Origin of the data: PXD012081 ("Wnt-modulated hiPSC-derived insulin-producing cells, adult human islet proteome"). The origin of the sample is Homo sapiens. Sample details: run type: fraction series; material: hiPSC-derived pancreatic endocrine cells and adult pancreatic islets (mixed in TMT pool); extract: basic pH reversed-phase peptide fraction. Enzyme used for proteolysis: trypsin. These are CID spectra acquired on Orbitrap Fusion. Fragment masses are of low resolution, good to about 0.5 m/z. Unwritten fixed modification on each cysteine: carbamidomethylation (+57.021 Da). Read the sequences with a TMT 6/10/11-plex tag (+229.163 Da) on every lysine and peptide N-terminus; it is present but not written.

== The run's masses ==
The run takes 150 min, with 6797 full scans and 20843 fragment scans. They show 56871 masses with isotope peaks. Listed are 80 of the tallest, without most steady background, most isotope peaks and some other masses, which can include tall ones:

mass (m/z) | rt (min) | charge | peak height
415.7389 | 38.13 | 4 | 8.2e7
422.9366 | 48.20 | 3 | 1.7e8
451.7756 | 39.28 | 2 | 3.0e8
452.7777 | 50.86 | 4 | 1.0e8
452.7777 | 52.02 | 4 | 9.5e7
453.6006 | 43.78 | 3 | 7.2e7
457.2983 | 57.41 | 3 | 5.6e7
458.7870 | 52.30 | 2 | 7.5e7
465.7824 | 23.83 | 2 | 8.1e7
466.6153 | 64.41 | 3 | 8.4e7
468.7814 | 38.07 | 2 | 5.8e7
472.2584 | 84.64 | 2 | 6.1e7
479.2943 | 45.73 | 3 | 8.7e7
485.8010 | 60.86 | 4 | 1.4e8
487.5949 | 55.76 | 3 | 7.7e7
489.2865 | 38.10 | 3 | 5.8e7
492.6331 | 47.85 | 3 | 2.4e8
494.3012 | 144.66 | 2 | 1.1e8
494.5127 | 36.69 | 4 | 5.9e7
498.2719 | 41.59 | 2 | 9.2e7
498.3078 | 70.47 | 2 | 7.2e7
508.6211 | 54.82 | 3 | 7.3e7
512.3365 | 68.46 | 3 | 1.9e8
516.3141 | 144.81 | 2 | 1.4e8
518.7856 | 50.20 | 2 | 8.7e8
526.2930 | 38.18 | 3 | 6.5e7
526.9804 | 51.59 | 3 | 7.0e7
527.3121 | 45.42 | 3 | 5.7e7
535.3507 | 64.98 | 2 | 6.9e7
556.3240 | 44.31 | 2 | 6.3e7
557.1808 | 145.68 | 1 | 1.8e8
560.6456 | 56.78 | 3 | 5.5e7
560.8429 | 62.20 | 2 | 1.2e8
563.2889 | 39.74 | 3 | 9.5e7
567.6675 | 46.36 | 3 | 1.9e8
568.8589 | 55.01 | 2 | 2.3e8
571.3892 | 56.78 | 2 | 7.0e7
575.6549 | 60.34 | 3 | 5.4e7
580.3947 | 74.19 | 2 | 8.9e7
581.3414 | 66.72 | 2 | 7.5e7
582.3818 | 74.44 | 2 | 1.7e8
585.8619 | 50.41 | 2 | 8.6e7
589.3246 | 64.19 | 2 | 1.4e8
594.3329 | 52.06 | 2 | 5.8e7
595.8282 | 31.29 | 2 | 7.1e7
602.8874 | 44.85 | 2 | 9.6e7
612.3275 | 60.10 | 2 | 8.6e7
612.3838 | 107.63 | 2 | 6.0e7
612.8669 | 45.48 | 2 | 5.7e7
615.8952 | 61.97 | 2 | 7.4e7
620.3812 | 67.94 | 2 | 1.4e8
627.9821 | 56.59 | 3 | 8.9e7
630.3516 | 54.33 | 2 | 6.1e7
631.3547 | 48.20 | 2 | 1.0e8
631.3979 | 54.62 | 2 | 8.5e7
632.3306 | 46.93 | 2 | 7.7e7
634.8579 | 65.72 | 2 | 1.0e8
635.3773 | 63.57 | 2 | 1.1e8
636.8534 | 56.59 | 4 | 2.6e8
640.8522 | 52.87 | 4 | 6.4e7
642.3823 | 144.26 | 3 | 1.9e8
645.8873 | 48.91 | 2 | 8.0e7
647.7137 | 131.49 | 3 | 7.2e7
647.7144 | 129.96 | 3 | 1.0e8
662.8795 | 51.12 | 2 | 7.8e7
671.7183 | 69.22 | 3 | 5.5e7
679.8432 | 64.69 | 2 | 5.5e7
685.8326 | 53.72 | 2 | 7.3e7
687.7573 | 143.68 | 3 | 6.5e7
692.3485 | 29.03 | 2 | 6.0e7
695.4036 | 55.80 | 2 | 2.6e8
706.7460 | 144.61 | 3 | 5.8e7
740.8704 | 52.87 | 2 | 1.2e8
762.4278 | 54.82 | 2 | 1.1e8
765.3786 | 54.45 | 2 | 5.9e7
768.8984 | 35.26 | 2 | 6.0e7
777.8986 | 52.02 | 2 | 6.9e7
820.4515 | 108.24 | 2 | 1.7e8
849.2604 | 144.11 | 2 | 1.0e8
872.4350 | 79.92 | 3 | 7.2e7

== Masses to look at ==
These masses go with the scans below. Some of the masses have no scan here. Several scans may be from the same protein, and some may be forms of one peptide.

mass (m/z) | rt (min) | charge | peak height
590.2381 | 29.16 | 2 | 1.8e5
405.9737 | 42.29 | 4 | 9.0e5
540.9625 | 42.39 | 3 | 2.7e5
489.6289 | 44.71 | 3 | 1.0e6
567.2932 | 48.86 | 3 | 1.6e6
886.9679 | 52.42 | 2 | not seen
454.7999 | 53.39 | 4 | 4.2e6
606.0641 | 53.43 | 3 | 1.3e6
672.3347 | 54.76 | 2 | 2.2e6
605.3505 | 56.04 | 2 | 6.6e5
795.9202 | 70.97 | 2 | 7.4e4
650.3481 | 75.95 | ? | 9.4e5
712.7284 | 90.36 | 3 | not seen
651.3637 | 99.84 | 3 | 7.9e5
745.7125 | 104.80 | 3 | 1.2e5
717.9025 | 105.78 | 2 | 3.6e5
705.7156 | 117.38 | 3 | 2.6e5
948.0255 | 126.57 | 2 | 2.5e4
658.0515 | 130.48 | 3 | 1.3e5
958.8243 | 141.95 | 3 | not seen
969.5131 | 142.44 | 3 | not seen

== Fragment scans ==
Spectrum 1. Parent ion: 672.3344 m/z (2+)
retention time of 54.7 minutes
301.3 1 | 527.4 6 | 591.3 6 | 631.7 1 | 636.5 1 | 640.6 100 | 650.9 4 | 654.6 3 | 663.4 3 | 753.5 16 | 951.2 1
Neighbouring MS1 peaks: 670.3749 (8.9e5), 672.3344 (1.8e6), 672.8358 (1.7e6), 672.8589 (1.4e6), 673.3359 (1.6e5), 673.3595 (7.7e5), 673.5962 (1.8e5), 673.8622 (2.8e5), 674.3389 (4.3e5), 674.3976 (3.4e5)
Plausible peptides:
  VM[Oxidation]DWYQTR [60%]
From: NBAS subunit of NRZ tethering complex (NBAS, A2RRP1), if the peptide is right
Fragment annotation: a1 (301.3) | b3 (591.3) | parent-H2O(2+) (663.4) | y5 (753.5)

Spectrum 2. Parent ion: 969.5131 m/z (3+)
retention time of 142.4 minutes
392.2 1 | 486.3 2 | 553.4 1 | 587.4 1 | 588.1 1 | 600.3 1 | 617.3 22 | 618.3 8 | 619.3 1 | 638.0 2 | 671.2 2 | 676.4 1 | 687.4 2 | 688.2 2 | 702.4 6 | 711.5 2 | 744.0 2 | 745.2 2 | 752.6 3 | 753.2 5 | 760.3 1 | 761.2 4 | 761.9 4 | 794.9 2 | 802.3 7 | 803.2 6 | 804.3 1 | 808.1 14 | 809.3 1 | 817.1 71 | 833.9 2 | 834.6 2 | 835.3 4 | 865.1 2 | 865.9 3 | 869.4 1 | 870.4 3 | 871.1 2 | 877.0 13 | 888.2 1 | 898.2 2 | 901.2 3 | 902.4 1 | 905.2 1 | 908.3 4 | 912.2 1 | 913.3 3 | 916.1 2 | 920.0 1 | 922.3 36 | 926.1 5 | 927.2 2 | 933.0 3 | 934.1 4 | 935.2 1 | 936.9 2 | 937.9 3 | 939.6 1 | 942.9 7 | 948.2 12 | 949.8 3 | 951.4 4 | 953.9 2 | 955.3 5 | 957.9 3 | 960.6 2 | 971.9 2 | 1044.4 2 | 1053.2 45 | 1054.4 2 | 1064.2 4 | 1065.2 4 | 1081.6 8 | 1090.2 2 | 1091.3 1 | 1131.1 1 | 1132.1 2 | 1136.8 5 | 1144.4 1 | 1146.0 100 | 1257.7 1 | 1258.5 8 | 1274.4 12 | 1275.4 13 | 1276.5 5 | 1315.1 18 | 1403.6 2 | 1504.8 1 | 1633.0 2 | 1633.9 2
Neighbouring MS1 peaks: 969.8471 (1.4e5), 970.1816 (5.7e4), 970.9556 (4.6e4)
Plausible peptides: unidentified

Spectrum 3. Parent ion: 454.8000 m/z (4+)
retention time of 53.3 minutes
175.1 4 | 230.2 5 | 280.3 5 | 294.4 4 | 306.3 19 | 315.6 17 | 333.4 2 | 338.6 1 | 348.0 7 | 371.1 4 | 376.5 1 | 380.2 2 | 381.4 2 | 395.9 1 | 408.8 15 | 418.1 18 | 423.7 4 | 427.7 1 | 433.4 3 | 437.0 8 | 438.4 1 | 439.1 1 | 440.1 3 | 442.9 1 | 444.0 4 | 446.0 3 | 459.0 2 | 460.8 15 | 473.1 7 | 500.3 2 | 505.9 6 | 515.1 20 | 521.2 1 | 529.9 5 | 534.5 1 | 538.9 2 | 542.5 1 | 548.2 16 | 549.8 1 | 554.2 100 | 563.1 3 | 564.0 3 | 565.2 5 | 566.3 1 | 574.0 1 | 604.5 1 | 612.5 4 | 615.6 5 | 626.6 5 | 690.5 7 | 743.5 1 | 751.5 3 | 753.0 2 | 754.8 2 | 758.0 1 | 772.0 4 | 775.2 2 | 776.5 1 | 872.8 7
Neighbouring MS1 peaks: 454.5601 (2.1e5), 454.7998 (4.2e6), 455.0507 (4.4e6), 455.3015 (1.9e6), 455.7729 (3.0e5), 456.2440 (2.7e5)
Plausible peptides:
  KKPPIQYVR [99%]
From: E3 ubiquitin-protein ligase ZFP91 (ZFP91, Q96JP5)
Fragment annotation: y1 (175.1) | b1(2+) (294.4) | b5(3+) (418.1) | y7(2+) or y3 (437.0) | b6(3+) (460.8) | b7(3+) (515.1) | b8(3+) or y4-NH3 (548.2) | y4 (565.2) | y4 isotope (566.3) | y8(2+) (615.6) | b5(2+) (626.6) | b6(2+) (690.5) | b7(2+) (772.0)

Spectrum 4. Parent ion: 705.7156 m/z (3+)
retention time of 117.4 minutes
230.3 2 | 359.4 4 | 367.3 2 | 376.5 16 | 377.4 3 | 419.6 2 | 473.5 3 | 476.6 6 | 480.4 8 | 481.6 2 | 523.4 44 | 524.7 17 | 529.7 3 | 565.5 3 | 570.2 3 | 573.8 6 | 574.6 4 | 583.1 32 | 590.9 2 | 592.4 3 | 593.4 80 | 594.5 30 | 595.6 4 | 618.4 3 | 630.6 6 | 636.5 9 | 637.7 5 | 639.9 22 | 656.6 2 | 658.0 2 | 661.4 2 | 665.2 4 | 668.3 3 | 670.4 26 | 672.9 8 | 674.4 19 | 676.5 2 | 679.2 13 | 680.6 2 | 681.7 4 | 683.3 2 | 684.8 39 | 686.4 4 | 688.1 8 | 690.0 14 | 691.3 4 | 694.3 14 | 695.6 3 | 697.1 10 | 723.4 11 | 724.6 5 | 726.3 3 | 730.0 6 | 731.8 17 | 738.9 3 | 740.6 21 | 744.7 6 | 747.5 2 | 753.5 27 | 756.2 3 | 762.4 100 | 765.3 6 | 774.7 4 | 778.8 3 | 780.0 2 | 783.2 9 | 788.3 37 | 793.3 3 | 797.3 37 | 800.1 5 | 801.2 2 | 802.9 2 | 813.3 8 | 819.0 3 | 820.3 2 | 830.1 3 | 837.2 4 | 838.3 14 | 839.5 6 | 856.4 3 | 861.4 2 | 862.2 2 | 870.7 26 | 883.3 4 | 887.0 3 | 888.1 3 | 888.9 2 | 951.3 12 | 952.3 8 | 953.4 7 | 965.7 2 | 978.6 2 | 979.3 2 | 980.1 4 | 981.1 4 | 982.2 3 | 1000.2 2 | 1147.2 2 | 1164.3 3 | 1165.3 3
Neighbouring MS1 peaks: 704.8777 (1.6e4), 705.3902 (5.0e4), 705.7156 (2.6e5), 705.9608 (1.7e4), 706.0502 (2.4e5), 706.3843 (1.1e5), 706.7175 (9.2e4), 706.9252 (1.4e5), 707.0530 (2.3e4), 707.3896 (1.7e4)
Plausible peptides:
  HLIPM[Oxidation]NPNDDSLFK [99%]
From: Plastin-1 (PLS1, Q14651)
Fragment annotation: y1 (376.5) | y1 isotope (377.4) | y2 (523.4) | y8(2+) (583.1) | b3 (593.4) | b3 isotope (594.5) | y3 (636.5) | y9(2+) (639.9) | b10(2+) (697.1) | y4 (723.4) | y4 isotope (724.6) | b11-NH3(2+) or b11-H2O(2+) (731.8) | b11(2+) (740.6) | y11(2+) (762.4) | b12-H2O(2+) or b12-NH3(2+) (788.3) | b12(2+) (797.3) | y5 (838.3) | y5 isotope (839.5) | b13(2+) (870.7) | b6 (951.3) | b6 isotope (952.3)

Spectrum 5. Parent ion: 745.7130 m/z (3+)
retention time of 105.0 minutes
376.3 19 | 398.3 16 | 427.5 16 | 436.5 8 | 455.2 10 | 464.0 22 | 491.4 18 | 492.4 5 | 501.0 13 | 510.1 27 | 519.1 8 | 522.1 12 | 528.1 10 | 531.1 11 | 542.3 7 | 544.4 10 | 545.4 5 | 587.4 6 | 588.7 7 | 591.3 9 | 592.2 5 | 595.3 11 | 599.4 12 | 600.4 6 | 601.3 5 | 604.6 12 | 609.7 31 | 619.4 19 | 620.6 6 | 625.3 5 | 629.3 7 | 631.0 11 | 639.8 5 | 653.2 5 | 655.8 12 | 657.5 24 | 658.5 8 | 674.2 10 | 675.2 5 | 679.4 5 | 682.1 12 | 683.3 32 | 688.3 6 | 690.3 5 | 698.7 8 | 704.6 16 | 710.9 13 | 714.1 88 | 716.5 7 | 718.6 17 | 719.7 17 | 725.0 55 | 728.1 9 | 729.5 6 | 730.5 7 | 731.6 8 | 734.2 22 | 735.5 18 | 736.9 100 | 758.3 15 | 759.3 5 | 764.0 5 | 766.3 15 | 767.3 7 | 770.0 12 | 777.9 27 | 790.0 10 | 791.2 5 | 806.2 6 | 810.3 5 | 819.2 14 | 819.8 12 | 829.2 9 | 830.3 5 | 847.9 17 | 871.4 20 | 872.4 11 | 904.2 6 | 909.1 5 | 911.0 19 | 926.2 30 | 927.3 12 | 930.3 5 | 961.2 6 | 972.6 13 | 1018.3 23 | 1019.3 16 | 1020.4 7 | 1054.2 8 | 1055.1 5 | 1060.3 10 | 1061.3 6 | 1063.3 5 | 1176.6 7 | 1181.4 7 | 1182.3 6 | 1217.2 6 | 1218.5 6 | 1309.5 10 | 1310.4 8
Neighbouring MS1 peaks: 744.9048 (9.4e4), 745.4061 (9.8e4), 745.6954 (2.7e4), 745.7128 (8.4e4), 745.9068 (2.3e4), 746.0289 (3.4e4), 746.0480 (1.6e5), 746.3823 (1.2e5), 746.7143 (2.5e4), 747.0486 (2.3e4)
Plausible peptides:
  SNILTLM[Oxidation]YQCM[Oxidation]QDK [99%]
From: Transportin-1 (TNPO1, Q92973)
Fragment annotation: y1 (376.3) | y5(2+) (464.0) | y2 (491.4) | y2 isotope (492.4) | b7-H2O(2+) (501.0) | b7(2+) (510.1) | b3 (544.4) | b3 isotope (545.4) | b8(2+) (591.3) | y7(2+) (609.7) | y3 (619.4) | y3 isotope (620.6) | b4 (657.5) | b4 isotope (658.5) | y8(2+) (683.3) | b10(2+) (735.5) | y4 (766.3) | y4 isotope (767.3) | y10(2+) (790.0)

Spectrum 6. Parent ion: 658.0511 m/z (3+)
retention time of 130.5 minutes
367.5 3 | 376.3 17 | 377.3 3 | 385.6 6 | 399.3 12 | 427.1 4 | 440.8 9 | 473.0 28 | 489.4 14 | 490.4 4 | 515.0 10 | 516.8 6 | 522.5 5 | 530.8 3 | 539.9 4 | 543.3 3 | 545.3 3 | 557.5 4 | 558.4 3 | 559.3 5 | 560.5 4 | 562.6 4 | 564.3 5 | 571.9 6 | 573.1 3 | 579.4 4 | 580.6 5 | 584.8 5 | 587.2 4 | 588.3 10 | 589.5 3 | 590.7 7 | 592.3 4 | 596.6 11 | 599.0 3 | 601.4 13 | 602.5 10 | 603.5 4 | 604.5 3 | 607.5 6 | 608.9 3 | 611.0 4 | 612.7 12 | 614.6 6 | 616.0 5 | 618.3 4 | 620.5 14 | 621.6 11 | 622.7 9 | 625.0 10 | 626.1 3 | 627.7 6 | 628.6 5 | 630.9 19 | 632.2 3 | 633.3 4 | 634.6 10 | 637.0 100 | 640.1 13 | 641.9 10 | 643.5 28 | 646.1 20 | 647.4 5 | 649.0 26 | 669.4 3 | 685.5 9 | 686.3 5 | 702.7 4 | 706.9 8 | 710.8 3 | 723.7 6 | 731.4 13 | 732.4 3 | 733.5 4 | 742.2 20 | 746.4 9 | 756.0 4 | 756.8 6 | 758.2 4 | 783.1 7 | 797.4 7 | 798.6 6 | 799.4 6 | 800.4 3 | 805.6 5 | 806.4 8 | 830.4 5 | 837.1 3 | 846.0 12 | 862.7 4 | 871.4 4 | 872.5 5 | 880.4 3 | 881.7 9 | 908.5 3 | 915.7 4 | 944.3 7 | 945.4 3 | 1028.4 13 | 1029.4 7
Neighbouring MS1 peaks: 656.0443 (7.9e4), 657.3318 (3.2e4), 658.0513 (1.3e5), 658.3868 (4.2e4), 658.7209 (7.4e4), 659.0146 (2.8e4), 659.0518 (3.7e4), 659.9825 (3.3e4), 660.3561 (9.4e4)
Plausible peptides:
  M[Oxidation]LLGHM[Oxidation]PTVELLK [99%]
From: PCI domain-containing protein 2 (PCID2, Q5JVF3)
Fragment annotation: y1 (376.3) | b5(2+) (399.3) | b6(2+) (473.0) | y2 (489.4) | y7(2+) (515.0) | y8(2+) (588.3) | y10(2+) (685.5) | y4 (731.4) | y4 isotope (732.4) | y11(2+) or b11(2+) (742.2)

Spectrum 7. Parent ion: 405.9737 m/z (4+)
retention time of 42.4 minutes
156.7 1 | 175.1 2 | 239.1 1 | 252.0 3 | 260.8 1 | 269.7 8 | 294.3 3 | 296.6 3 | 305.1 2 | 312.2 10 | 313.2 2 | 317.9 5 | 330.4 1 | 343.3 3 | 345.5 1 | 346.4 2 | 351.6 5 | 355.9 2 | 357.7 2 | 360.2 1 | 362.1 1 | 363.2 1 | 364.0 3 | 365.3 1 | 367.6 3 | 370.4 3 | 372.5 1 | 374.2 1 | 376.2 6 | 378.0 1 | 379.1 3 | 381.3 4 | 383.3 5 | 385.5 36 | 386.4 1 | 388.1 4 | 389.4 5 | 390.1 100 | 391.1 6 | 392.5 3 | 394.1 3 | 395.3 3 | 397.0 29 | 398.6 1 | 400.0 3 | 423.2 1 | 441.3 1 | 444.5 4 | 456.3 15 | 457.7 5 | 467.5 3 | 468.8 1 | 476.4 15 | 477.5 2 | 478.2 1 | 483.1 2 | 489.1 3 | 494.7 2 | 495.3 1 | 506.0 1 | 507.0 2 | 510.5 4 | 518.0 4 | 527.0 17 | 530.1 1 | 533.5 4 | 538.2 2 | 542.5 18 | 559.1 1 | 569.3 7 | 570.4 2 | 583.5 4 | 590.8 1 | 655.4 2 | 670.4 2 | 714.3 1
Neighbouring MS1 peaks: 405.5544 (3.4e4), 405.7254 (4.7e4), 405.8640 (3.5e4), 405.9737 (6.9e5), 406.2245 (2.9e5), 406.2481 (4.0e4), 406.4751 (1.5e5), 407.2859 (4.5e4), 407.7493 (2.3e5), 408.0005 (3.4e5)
Plausible peptides:
  LILTHM[Oxidation]EPEHR [99%]
From: TELO2-interacting protein 2 (TTI2, Q6NXR4)
Fragment annotation: y1 (175.1) | y4(2+) (269.7) | y2 (312.2) | b1 (343.3) | b2 (456.3) | y7(2+) (476.4) | y8(2+) (527.0) | y4 (538.2) | b7(2+) (542.5) | b3 (569.3) | b3 isotope (570.4) | y9(2+) (583.5) | b9(2+) (655.4)

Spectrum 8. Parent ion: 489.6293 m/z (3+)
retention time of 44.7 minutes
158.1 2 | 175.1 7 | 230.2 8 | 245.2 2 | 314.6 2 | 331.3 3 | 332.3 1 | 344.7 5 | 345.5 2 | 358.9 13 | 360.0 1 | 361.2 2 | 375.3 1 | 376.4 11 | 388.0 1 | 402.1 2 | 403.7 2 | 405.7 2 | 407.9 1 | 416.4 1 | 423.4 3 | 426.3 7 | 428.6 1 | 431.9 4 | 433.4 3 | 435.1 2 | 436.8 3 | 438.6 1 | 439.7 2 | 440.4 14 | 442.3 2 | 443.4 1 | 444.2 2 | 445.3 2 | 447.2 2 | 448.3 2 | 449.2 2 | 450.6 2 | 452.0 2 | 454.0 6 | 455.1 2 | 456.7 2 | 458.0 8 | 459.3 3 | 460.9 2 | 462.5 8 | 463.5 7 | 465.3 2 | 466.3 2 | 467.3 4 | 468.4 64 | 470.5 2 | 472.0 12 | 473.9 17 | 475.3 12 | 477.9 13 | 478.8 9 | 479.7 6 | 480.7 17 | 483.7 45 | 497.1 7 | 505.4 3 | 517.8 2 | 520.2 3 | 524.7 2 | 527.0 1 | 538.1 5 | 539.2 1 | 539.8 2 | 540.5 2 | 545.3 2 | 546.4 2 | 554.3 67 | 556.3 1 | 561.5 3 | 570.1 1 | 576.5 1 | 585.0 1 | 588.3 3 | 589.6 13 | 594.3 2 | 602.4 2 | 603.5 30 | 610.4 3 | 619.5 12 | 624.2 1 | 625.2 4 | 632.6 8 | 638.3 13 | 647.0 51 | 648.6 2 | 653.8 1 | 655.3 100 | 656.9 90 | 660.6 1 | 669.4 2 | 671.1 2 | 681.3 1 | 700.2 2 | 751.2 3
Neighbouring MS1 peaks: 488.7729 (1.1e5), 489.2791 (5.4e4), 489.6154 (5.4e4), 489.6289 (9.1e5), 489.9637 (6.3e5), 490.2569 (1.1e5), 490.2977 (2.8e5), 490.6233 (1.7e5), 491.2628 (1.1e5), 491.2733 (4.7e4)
Plausible peptides:
  EKYLNVSR [99%]
From: Eukaryotic translation elongation factor 1 epsilon-1 (EEF1E1, O43324)
Fragment annotation: y1 (175.1) | a1 (331.3) | b2(2+) (358.9) | y6(2+) (376.4) | b3(2+) (440.4) | y4 (475.3) | parent-H2O(3+) (483.7) | b5(2+) (554.3) | y5 (588.3) | b6(2+) (603.5) | b7-NH3(2+) or b7-H2O(2+) (638.3) | b7(2+) (647.0)

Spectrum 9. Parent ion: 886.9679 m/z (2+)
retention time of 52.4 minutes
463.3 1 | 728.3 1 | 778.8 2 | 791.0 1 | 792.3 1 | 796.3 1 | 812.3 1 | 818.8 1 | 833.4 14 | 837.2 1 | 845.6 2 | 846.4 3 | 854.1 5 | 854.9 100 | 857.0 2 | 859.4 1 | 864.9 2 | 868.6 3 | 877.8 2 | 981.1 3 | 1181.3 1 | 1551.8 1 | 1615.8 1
Plausible peptides:
  SM[Oxidation]QSLGSCTISK [90%]
From: Dedicator of cytokinesis protein 1 (DOCK1, Q14185)
Fragment annotation: b5 (792.3) | y5 (837.2) | y7 (981.1)

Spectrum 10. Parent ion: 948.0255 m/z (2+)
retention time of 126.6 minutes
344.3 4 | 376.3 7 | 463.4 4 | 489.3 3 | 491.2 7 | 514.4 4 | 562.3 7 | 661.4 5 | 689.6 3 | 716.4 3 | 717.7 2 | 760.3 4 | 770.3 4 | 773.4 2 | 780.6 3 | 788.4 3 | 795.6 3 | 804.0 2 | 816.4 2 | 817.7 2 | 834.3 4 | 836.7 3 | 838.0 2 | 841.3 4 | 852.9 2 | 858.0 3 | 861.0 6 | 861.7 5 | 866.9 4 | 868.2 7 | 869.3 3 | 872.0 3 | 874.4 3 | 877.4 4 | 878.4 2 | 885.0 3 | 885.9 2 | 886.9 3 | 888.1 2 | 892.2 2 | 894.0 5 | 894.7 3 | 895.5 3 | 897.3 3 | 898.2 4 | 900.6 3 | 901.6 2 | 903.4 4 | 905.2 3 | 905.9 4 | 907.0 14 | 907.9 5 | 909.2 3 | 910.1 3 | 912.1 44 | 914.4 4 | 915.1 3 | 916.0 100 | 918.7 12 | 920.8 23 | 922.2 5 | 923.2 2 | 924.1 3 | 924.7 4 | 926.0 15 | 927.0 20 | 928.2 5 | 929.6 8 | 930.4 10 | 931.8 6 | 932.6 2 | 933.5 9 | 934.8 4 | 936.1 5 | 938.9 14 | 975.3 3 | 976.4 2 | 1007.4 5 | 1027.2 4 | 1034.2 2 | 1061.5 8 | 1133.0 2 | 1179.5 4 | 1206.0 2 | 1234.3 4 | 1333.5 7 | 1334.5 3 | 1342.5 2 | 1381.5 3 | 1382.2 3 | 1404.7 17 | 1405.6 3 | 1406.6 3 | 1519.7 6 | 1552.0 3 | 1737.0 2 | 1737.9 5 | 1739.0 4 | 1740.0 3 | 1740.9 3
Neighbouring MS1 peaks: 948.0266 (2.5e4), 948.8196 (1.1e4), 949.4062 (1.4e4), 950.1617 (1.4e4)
Plausible peptides:
  NFPQGFNTVVGEK [99%]
From: ATP-binding cassette sub-family B member 10, mitochondrial (ABCB10, Q9NRK6)
Fragment annotation: b1 (344.3) | y1 (376.3) | b2 (491.2) | y3 (562.3) | y4 (661.4) | b4 (716.4) | b5 (773.4) | b6-NH3 (903.4) | parent-H2O(2+) (938.9) | y11 (1404.7) | y11 isotope (1405.6) | b12 (1519.7)

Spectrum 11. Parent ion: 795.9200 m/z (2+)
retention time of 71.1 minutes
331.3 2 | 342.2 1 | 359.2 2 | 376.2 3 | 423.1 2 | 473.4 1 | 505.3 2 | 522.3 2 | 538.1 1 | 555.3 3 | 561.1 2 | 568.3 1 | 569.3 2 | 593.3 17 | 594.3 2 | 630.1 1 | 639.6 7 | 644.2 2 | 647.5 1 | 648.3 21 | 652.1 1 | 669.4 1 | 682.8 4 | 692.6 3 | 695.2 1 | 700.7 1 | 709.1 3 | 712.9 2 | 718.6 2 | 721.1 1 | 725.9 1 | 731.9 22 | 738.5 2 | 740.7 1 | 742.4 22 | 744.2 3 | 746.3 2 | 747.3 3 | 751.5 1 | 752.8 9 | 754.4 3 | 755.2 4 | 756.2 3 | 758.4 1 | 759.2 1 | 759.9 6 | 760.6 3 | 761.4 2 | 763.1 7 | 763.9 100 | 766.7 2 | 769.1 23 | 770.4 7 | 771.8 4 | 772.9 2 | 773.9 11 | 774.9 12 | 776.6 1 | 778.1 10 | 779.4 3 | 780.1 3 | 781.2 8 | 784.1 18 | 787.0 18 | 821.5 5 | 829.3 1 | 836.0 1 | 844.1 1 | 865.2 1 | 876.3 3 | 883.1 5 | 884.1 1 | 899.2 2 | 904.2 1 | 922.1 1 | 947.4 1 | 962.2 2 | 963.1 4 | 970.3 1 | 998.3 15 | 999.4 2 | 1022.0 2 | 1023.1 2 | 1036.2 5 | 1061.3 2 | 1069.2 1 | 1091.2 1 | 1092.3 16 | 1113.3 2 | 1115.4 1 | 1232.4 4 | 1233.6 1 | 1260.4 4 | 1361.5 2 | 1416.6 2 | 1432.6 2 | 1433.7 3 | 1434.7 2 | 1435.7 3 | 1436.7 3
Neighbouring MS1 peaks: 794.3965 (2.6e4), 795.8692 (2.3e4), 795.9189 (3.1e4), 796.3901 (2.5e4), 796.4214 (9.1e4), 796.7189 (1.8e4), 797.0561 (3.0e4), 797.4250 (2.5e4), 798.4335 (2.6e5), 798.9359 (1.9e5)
Plausible peptides:
  TFDVETNPVPSR [99%]
From: Zinc finger protein 12 (ZNF12, P17014)
Fragment annotation: y5 (555.3) | b3 (593.3) | b3 isotope (594.3) | parent-H2O(2+) (787.0) | b5 (821.5) | y9 (998.3) | y9 isotope (999.4) | b9 (1232.4) | b9 isotope (1233.6)

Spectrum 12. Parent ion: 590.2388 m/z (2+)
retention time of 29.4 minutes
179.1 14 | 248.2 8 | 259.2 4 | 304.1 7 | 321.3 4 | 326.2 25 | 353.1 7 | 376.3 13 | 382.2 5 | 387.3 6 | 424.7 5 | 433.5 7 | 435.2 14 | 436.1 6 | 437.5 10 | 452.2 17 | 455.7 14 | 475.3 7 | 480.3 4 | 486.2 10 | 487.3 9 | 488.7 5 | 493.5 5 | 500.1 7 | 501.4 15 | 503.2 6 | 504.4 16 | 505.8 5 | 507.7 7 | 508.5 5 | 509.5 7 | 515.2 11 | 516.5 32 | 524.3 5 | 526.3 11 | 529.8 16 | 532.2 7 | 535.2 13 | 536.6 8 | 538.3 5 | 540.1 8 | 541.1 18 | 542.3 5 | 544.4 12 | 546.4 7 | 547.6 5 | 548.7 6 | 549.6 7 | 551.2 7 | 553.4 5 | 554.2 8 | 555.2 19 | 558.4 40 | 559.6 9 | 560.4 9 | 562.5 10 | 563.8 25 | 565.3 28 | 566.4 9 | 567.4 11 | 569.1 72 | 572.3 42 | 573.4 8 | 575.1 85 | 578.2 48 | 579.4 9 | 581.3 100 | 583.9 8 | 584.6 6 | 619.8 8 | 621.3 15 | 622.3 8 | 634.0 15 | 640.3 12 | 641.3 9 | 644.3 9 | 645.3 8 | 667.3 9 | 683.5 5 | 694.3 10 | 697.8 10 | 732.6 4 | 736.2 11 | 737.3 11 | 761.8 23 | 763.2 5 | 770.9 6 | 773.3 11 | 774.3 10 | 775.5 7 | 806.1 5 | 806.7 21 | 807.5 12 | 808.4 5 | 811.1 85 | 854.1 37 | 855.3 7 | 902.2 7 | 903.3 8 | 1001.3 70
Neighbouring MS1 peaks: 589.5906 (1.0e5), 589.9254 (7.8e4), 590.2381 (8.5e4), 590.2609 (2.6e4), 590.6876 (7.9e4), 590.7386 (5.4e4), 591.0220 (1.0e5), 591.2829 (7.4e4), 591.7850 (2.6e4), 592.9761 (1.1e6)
Plausible peptides:
  TSM[Oxidation]ECFC [95%]
From: COMM domain-containing protein 7 (COMMD7, Q86VX2)
Fragment annotation: y1 (179.1) | y2 (326.2) | y3 (486.2) | b3 (565.3) | b3 isotope (566.4) | parent-H2O(2+) (581.3) | b4 (694.3) | b5 (854.1) | b5 isotope (855.3) | b6 (1001.3)

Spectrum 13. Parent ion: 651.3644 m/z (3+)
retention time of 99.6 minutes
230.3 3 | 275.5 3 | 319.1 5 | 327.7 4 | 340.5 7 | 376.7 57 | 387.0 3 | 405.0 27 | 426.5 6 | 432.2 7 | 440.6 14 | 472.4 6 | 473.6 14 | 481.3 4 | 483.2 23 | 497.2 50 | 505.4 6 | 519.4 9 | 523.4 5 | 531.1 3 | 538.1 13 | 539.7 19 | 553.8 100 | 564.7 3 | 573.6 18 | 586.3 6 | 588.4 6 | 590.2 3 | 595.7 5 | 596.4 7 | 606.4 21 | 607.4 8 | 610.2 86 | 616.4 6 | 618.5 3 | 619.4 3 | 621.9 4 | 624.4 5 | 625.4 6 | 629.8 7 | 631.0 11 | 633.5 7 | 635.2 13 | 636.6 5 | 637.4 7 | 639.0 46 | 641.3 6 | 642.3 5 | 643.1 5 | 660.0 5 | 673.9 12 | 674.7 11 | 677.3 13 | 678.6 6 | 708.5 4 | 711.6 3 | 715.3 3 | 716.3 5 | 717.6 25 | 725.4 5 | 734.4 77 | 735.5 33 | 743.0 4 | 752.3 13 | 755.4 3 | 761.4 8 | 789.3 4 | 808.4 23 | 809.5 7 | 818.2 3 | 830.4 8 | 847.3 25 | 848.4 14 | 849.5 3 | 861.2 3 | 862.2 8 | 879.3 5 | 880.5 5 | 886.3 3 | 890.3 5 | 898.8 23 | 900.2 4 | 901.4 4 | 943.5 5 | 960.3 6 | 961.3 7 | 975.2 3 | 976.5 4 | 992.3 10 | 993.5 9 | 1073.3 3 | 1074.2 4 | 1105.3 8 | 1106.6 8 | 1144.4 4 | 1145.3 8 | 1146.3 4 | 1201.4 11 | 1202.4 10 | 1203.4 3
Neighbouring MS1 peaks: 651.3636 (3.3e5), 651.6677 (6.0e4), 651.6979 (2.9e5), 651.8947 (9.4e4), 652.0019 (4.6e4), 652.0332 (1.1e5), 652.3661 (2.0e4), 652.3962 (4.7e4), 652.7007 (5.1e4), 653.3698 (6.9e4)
Plausible peptides:
  YRSDGALLLGASSLSGR [99%]
From: Methylosome protein WDR77 (WDR77, Q9BQA1)
Fragment annotation: y3 (319.1) | b5(2+) (405.0) | y4 (432.2) | b7(2+) (497.2) | y6 (606.4) | y6 isotope (607.4) | b9(2+) (610.2) | b11(2+) (673.9) | y7 (677.3) | b12(2+) (717.6) | y8 (734.4) | y8 isotope (735.5) | b13(2+) (761.4) | b5 (808.4) | b5 isotope (809.5) | y9-NH3 (830.4) | y9 (847.3) | y9 isotope (848.4) | b6 (879.3)

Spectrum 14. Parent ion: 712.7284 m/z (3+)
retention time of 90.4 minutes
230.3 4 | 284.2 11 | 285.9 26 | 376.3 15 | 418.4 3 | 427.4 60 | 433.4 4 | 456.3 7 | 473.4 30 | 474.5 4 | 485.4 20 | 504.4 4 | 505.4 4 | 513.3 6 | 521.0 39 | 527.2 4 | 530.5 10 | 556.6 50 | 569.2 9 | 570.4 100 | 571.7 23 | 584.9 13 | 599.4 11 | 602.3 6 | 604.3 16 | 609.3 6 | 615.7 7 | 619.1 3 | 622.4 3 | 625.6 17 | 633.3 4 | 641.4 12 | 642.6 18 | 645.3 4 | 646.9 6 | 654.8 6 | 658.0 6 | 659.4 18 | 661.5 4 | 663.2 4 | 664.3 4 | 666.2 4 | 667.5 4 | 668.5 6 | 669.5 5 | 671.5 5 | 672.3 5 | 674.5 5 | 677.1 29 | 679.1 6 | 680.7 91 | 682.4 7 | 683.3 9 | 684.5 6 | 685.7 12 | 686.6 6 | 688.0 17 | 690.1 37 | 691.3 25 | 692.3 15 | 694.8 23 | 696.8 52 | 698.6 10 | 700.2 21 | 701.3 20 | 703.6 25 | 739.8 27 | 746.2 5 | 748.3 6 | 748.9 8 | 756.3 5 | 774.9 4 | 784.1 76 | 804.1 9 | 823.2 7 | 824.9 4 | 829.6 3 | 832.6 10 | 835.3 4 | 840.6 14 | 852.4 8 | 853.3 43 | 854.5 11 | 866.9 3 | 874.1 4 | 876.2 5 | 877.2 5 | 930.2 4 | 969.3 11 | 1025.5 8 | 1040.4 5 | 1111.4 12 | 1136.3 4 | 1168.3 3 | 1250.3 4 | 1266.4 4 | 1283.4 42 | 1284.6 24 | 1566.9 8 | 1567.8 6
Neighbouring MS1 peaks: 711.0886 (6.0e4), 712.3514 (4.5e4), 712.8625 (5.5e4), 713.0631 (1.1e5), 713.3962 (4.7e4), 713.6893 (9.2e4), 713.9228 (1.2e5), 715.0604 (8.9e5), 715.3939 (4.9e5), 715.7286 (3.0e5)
Plausible peptides:
  QLQLQEAAGDPDAPPK [99%]
From: Zinc finger TRAF-type-containing protein 1 (ZFTRAF1, P0DTL6)
Fragment annotation: y3(2+) (285.9) | y1 (376.3) | y6(2+) (427.4) | y2-NH3 (456.3) | y2 (473.4) | y2 isotope (474.5) | y8(2+) (513.3) | b7(2+) (521.0) | b8(2+) (556.6) | y3 (570.4) | b3 (599.4) | y4 (641.4) | b10(2+) (642.6) | y5 (756.3) | b13(2+) (784.1) | b14(2+) (832.6) | b5 (840.6) | y6 (853.3) | y6 isotope (854.5) | b6 (969.3) | y8 (1025.5) | b8 (1111.4) | b10 (1283.4) | b10 isotope (1284.6) | b13 (1566.9) | b13 isotope (1567.8)

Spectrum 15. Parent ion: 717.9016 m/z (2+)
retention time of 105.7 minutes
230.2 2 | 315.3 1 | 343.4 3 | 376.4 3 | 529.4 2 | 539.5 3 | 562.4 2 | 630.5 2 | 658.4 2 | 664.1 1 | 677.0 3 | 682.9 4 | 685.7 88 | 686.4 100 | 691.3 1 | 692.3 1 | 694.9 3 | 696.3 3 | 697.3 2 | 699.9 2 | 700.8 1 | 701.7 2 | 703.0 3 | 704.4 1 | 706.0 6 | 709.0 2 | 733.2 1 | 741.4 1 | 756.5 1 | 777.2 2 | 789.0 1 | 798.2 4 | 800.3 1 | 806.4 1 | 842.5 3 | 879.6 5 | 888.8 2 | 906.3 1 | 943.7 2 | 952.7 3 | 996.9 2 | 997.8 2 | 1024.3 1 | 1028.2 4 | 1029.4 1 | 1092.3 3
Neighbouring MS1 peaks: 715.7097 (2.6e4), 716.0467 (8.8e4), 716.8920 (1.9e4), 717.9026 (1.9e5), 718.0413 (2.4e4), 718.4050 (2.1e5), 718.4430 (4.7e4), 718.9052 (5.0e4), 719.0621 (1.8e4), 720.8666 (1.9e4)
Plausible peptides:
  LWTM[Oxidation]PISSVR [90%]
From: Protein polybromo-1 (PBRM1, Q86U86)
Fragment annotation: b1 (343.4) | b2 (529.4) | y6 (658.4) | parent-H2O(2+) (709.0) | b4 (777.2)

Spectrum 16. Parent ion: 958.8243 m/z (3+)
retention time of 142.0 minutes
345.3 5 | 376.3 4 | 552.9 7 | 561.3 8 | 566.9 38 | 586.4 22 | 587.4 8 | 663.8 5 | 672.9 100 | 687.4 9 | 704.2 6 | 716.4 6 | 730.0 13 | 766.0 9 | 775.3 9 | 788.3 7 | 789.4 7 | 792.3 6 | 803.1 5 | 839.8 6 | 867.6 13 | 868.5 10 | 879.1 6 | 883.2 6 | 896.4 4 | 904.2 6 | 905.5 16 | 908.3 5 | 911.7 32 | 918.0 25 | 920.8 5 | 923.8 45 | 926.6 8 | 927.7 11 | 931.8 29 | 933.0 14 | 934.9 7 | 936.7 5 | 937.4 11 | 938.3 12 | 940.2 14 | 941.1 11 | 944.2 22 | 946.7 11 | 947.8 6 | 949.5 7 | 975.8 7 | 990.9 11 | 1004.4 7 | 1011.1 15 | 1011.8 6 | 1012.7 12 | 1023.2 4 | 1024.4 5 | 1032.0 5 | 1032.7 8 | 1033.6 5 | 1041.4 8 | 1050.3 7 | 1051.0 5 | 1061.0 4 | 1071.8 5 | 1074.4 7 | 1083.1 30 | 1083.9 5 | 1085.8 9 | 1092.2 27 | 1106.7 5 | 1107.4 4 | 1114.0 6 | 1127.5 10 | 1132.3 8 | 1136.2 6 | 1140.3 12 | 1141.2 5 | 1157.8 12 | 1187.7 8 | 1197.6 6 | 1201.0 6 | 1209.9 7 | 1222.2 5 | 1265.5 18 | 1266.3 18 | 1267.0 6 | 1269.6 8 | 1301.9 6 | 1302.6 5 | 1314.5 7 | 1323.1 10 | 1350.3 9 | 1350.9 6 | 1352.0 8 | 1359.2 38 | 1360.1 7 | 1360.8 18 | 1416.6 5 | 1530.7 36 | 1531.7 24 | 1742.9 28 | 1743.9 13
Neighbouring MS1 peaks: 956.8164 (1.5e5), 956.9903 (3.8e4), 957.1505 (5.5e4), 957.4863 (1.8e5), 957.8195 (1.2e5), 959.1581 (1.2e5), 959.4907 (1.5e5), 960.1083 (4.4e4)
Plausible peptides:
  DSETLKPDNFEESGYTFIAPR [99%]
From: Isoform 3 of Voltage-dependent calcium channel subunit alpha-2/delta-1 (CACNA2D1, P54289-3)
Fragment annotation: b1 (345.3) | b3 (561.3) | b6(2+) (566.9) | y5-NH3 (586.4) | y5-NH3 isotope (587.4) | b8(2+) (672.9) | y6-NH3 (687.4) | b9(2+) (730.0) | y13(2+) (766.0) | b5 (775.3) | y7 (867.6) | y7 isotope (868.5) | b12-H2O(2+) (923.8) | y17(2+) (1107.4) | y18(2+) (1157.8) | y19(2+) (1222.2) | y20(2+) (1265.5) | y11 (1269.6) | b20(2+) (1350.9) | y12 (1416.6) | y13 (1530.7) | y13 isotope (1531.7) | y15 (1742.9) | y15 isotope (1743.9)

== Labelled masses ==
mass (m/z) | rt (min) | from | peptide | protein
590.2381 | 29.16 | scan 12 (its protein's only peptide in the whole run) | TSM[Oxidation]ECFC | COMMD7 (rests on one peptide)
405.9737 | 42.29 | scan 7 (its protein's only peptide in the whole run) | LILTHM[Oxidation]EPEHR | TTI2 (rests on one peptide)
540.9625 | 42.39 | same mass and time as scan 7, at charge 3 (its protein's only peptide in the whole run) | LILTHM[Oxidation]EPEHR | TTI2 (rests on one peptide)
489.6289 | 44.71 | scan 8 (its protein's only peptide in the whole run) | EKYLNVSR | EEF1E1 (rests on one peptide)
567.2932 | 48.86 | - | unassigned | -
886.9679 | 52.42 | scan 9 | SM[Oxidation]QSLGSCTISK | DOCK1
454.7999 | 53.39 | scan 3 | KKPPIQYVR | ZFP91
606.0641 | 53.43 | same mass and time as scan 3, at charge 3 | KKPPIQYVR | ZFP91
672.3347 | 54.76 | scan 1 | VM[Oxidation]DWYQTR (uncertain) | NBAS, if the peptide is right
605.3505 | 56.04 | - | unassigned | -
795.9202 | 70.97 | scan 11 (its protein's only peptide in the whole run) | TFDVETNPVPSR | ZNF12 (rests on one peptide)
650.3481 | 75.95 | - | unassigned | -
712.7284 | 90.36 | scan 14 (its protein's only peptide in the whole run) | QLQLQEAAGDPDAPPK | ZFTRAF1 (rests on one peptide)
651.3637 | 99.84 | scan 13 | YRSDGALLLGASSLSGR | WDR77
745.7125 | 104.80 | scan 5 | SNILTLM[Oxidation]YQCM[Oxidation]QDK | TNPO1
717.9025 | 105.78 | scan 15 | LWTM[Oxidation]PISSVR | PBRM1
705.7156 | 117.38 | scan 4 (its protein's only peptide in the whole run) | HLIPM[Oxidation]NPNDDSLFK | PLS1 (rests on one peptide)
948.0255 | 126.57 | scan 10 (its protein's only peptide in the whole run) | NFPQGFNTVVGEK | ABCB10 (rests on one peptide)
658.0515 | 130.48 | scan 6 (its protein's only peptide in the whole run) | M[Oxidation]LLGHM[Oxidation]PTVELLK | PCID2 (rests on one peptide)
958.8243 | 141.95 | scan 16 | DSETLKPDNFEESGYTFIAPR | CACNA2D1
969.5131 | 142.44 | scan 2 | unassigned | -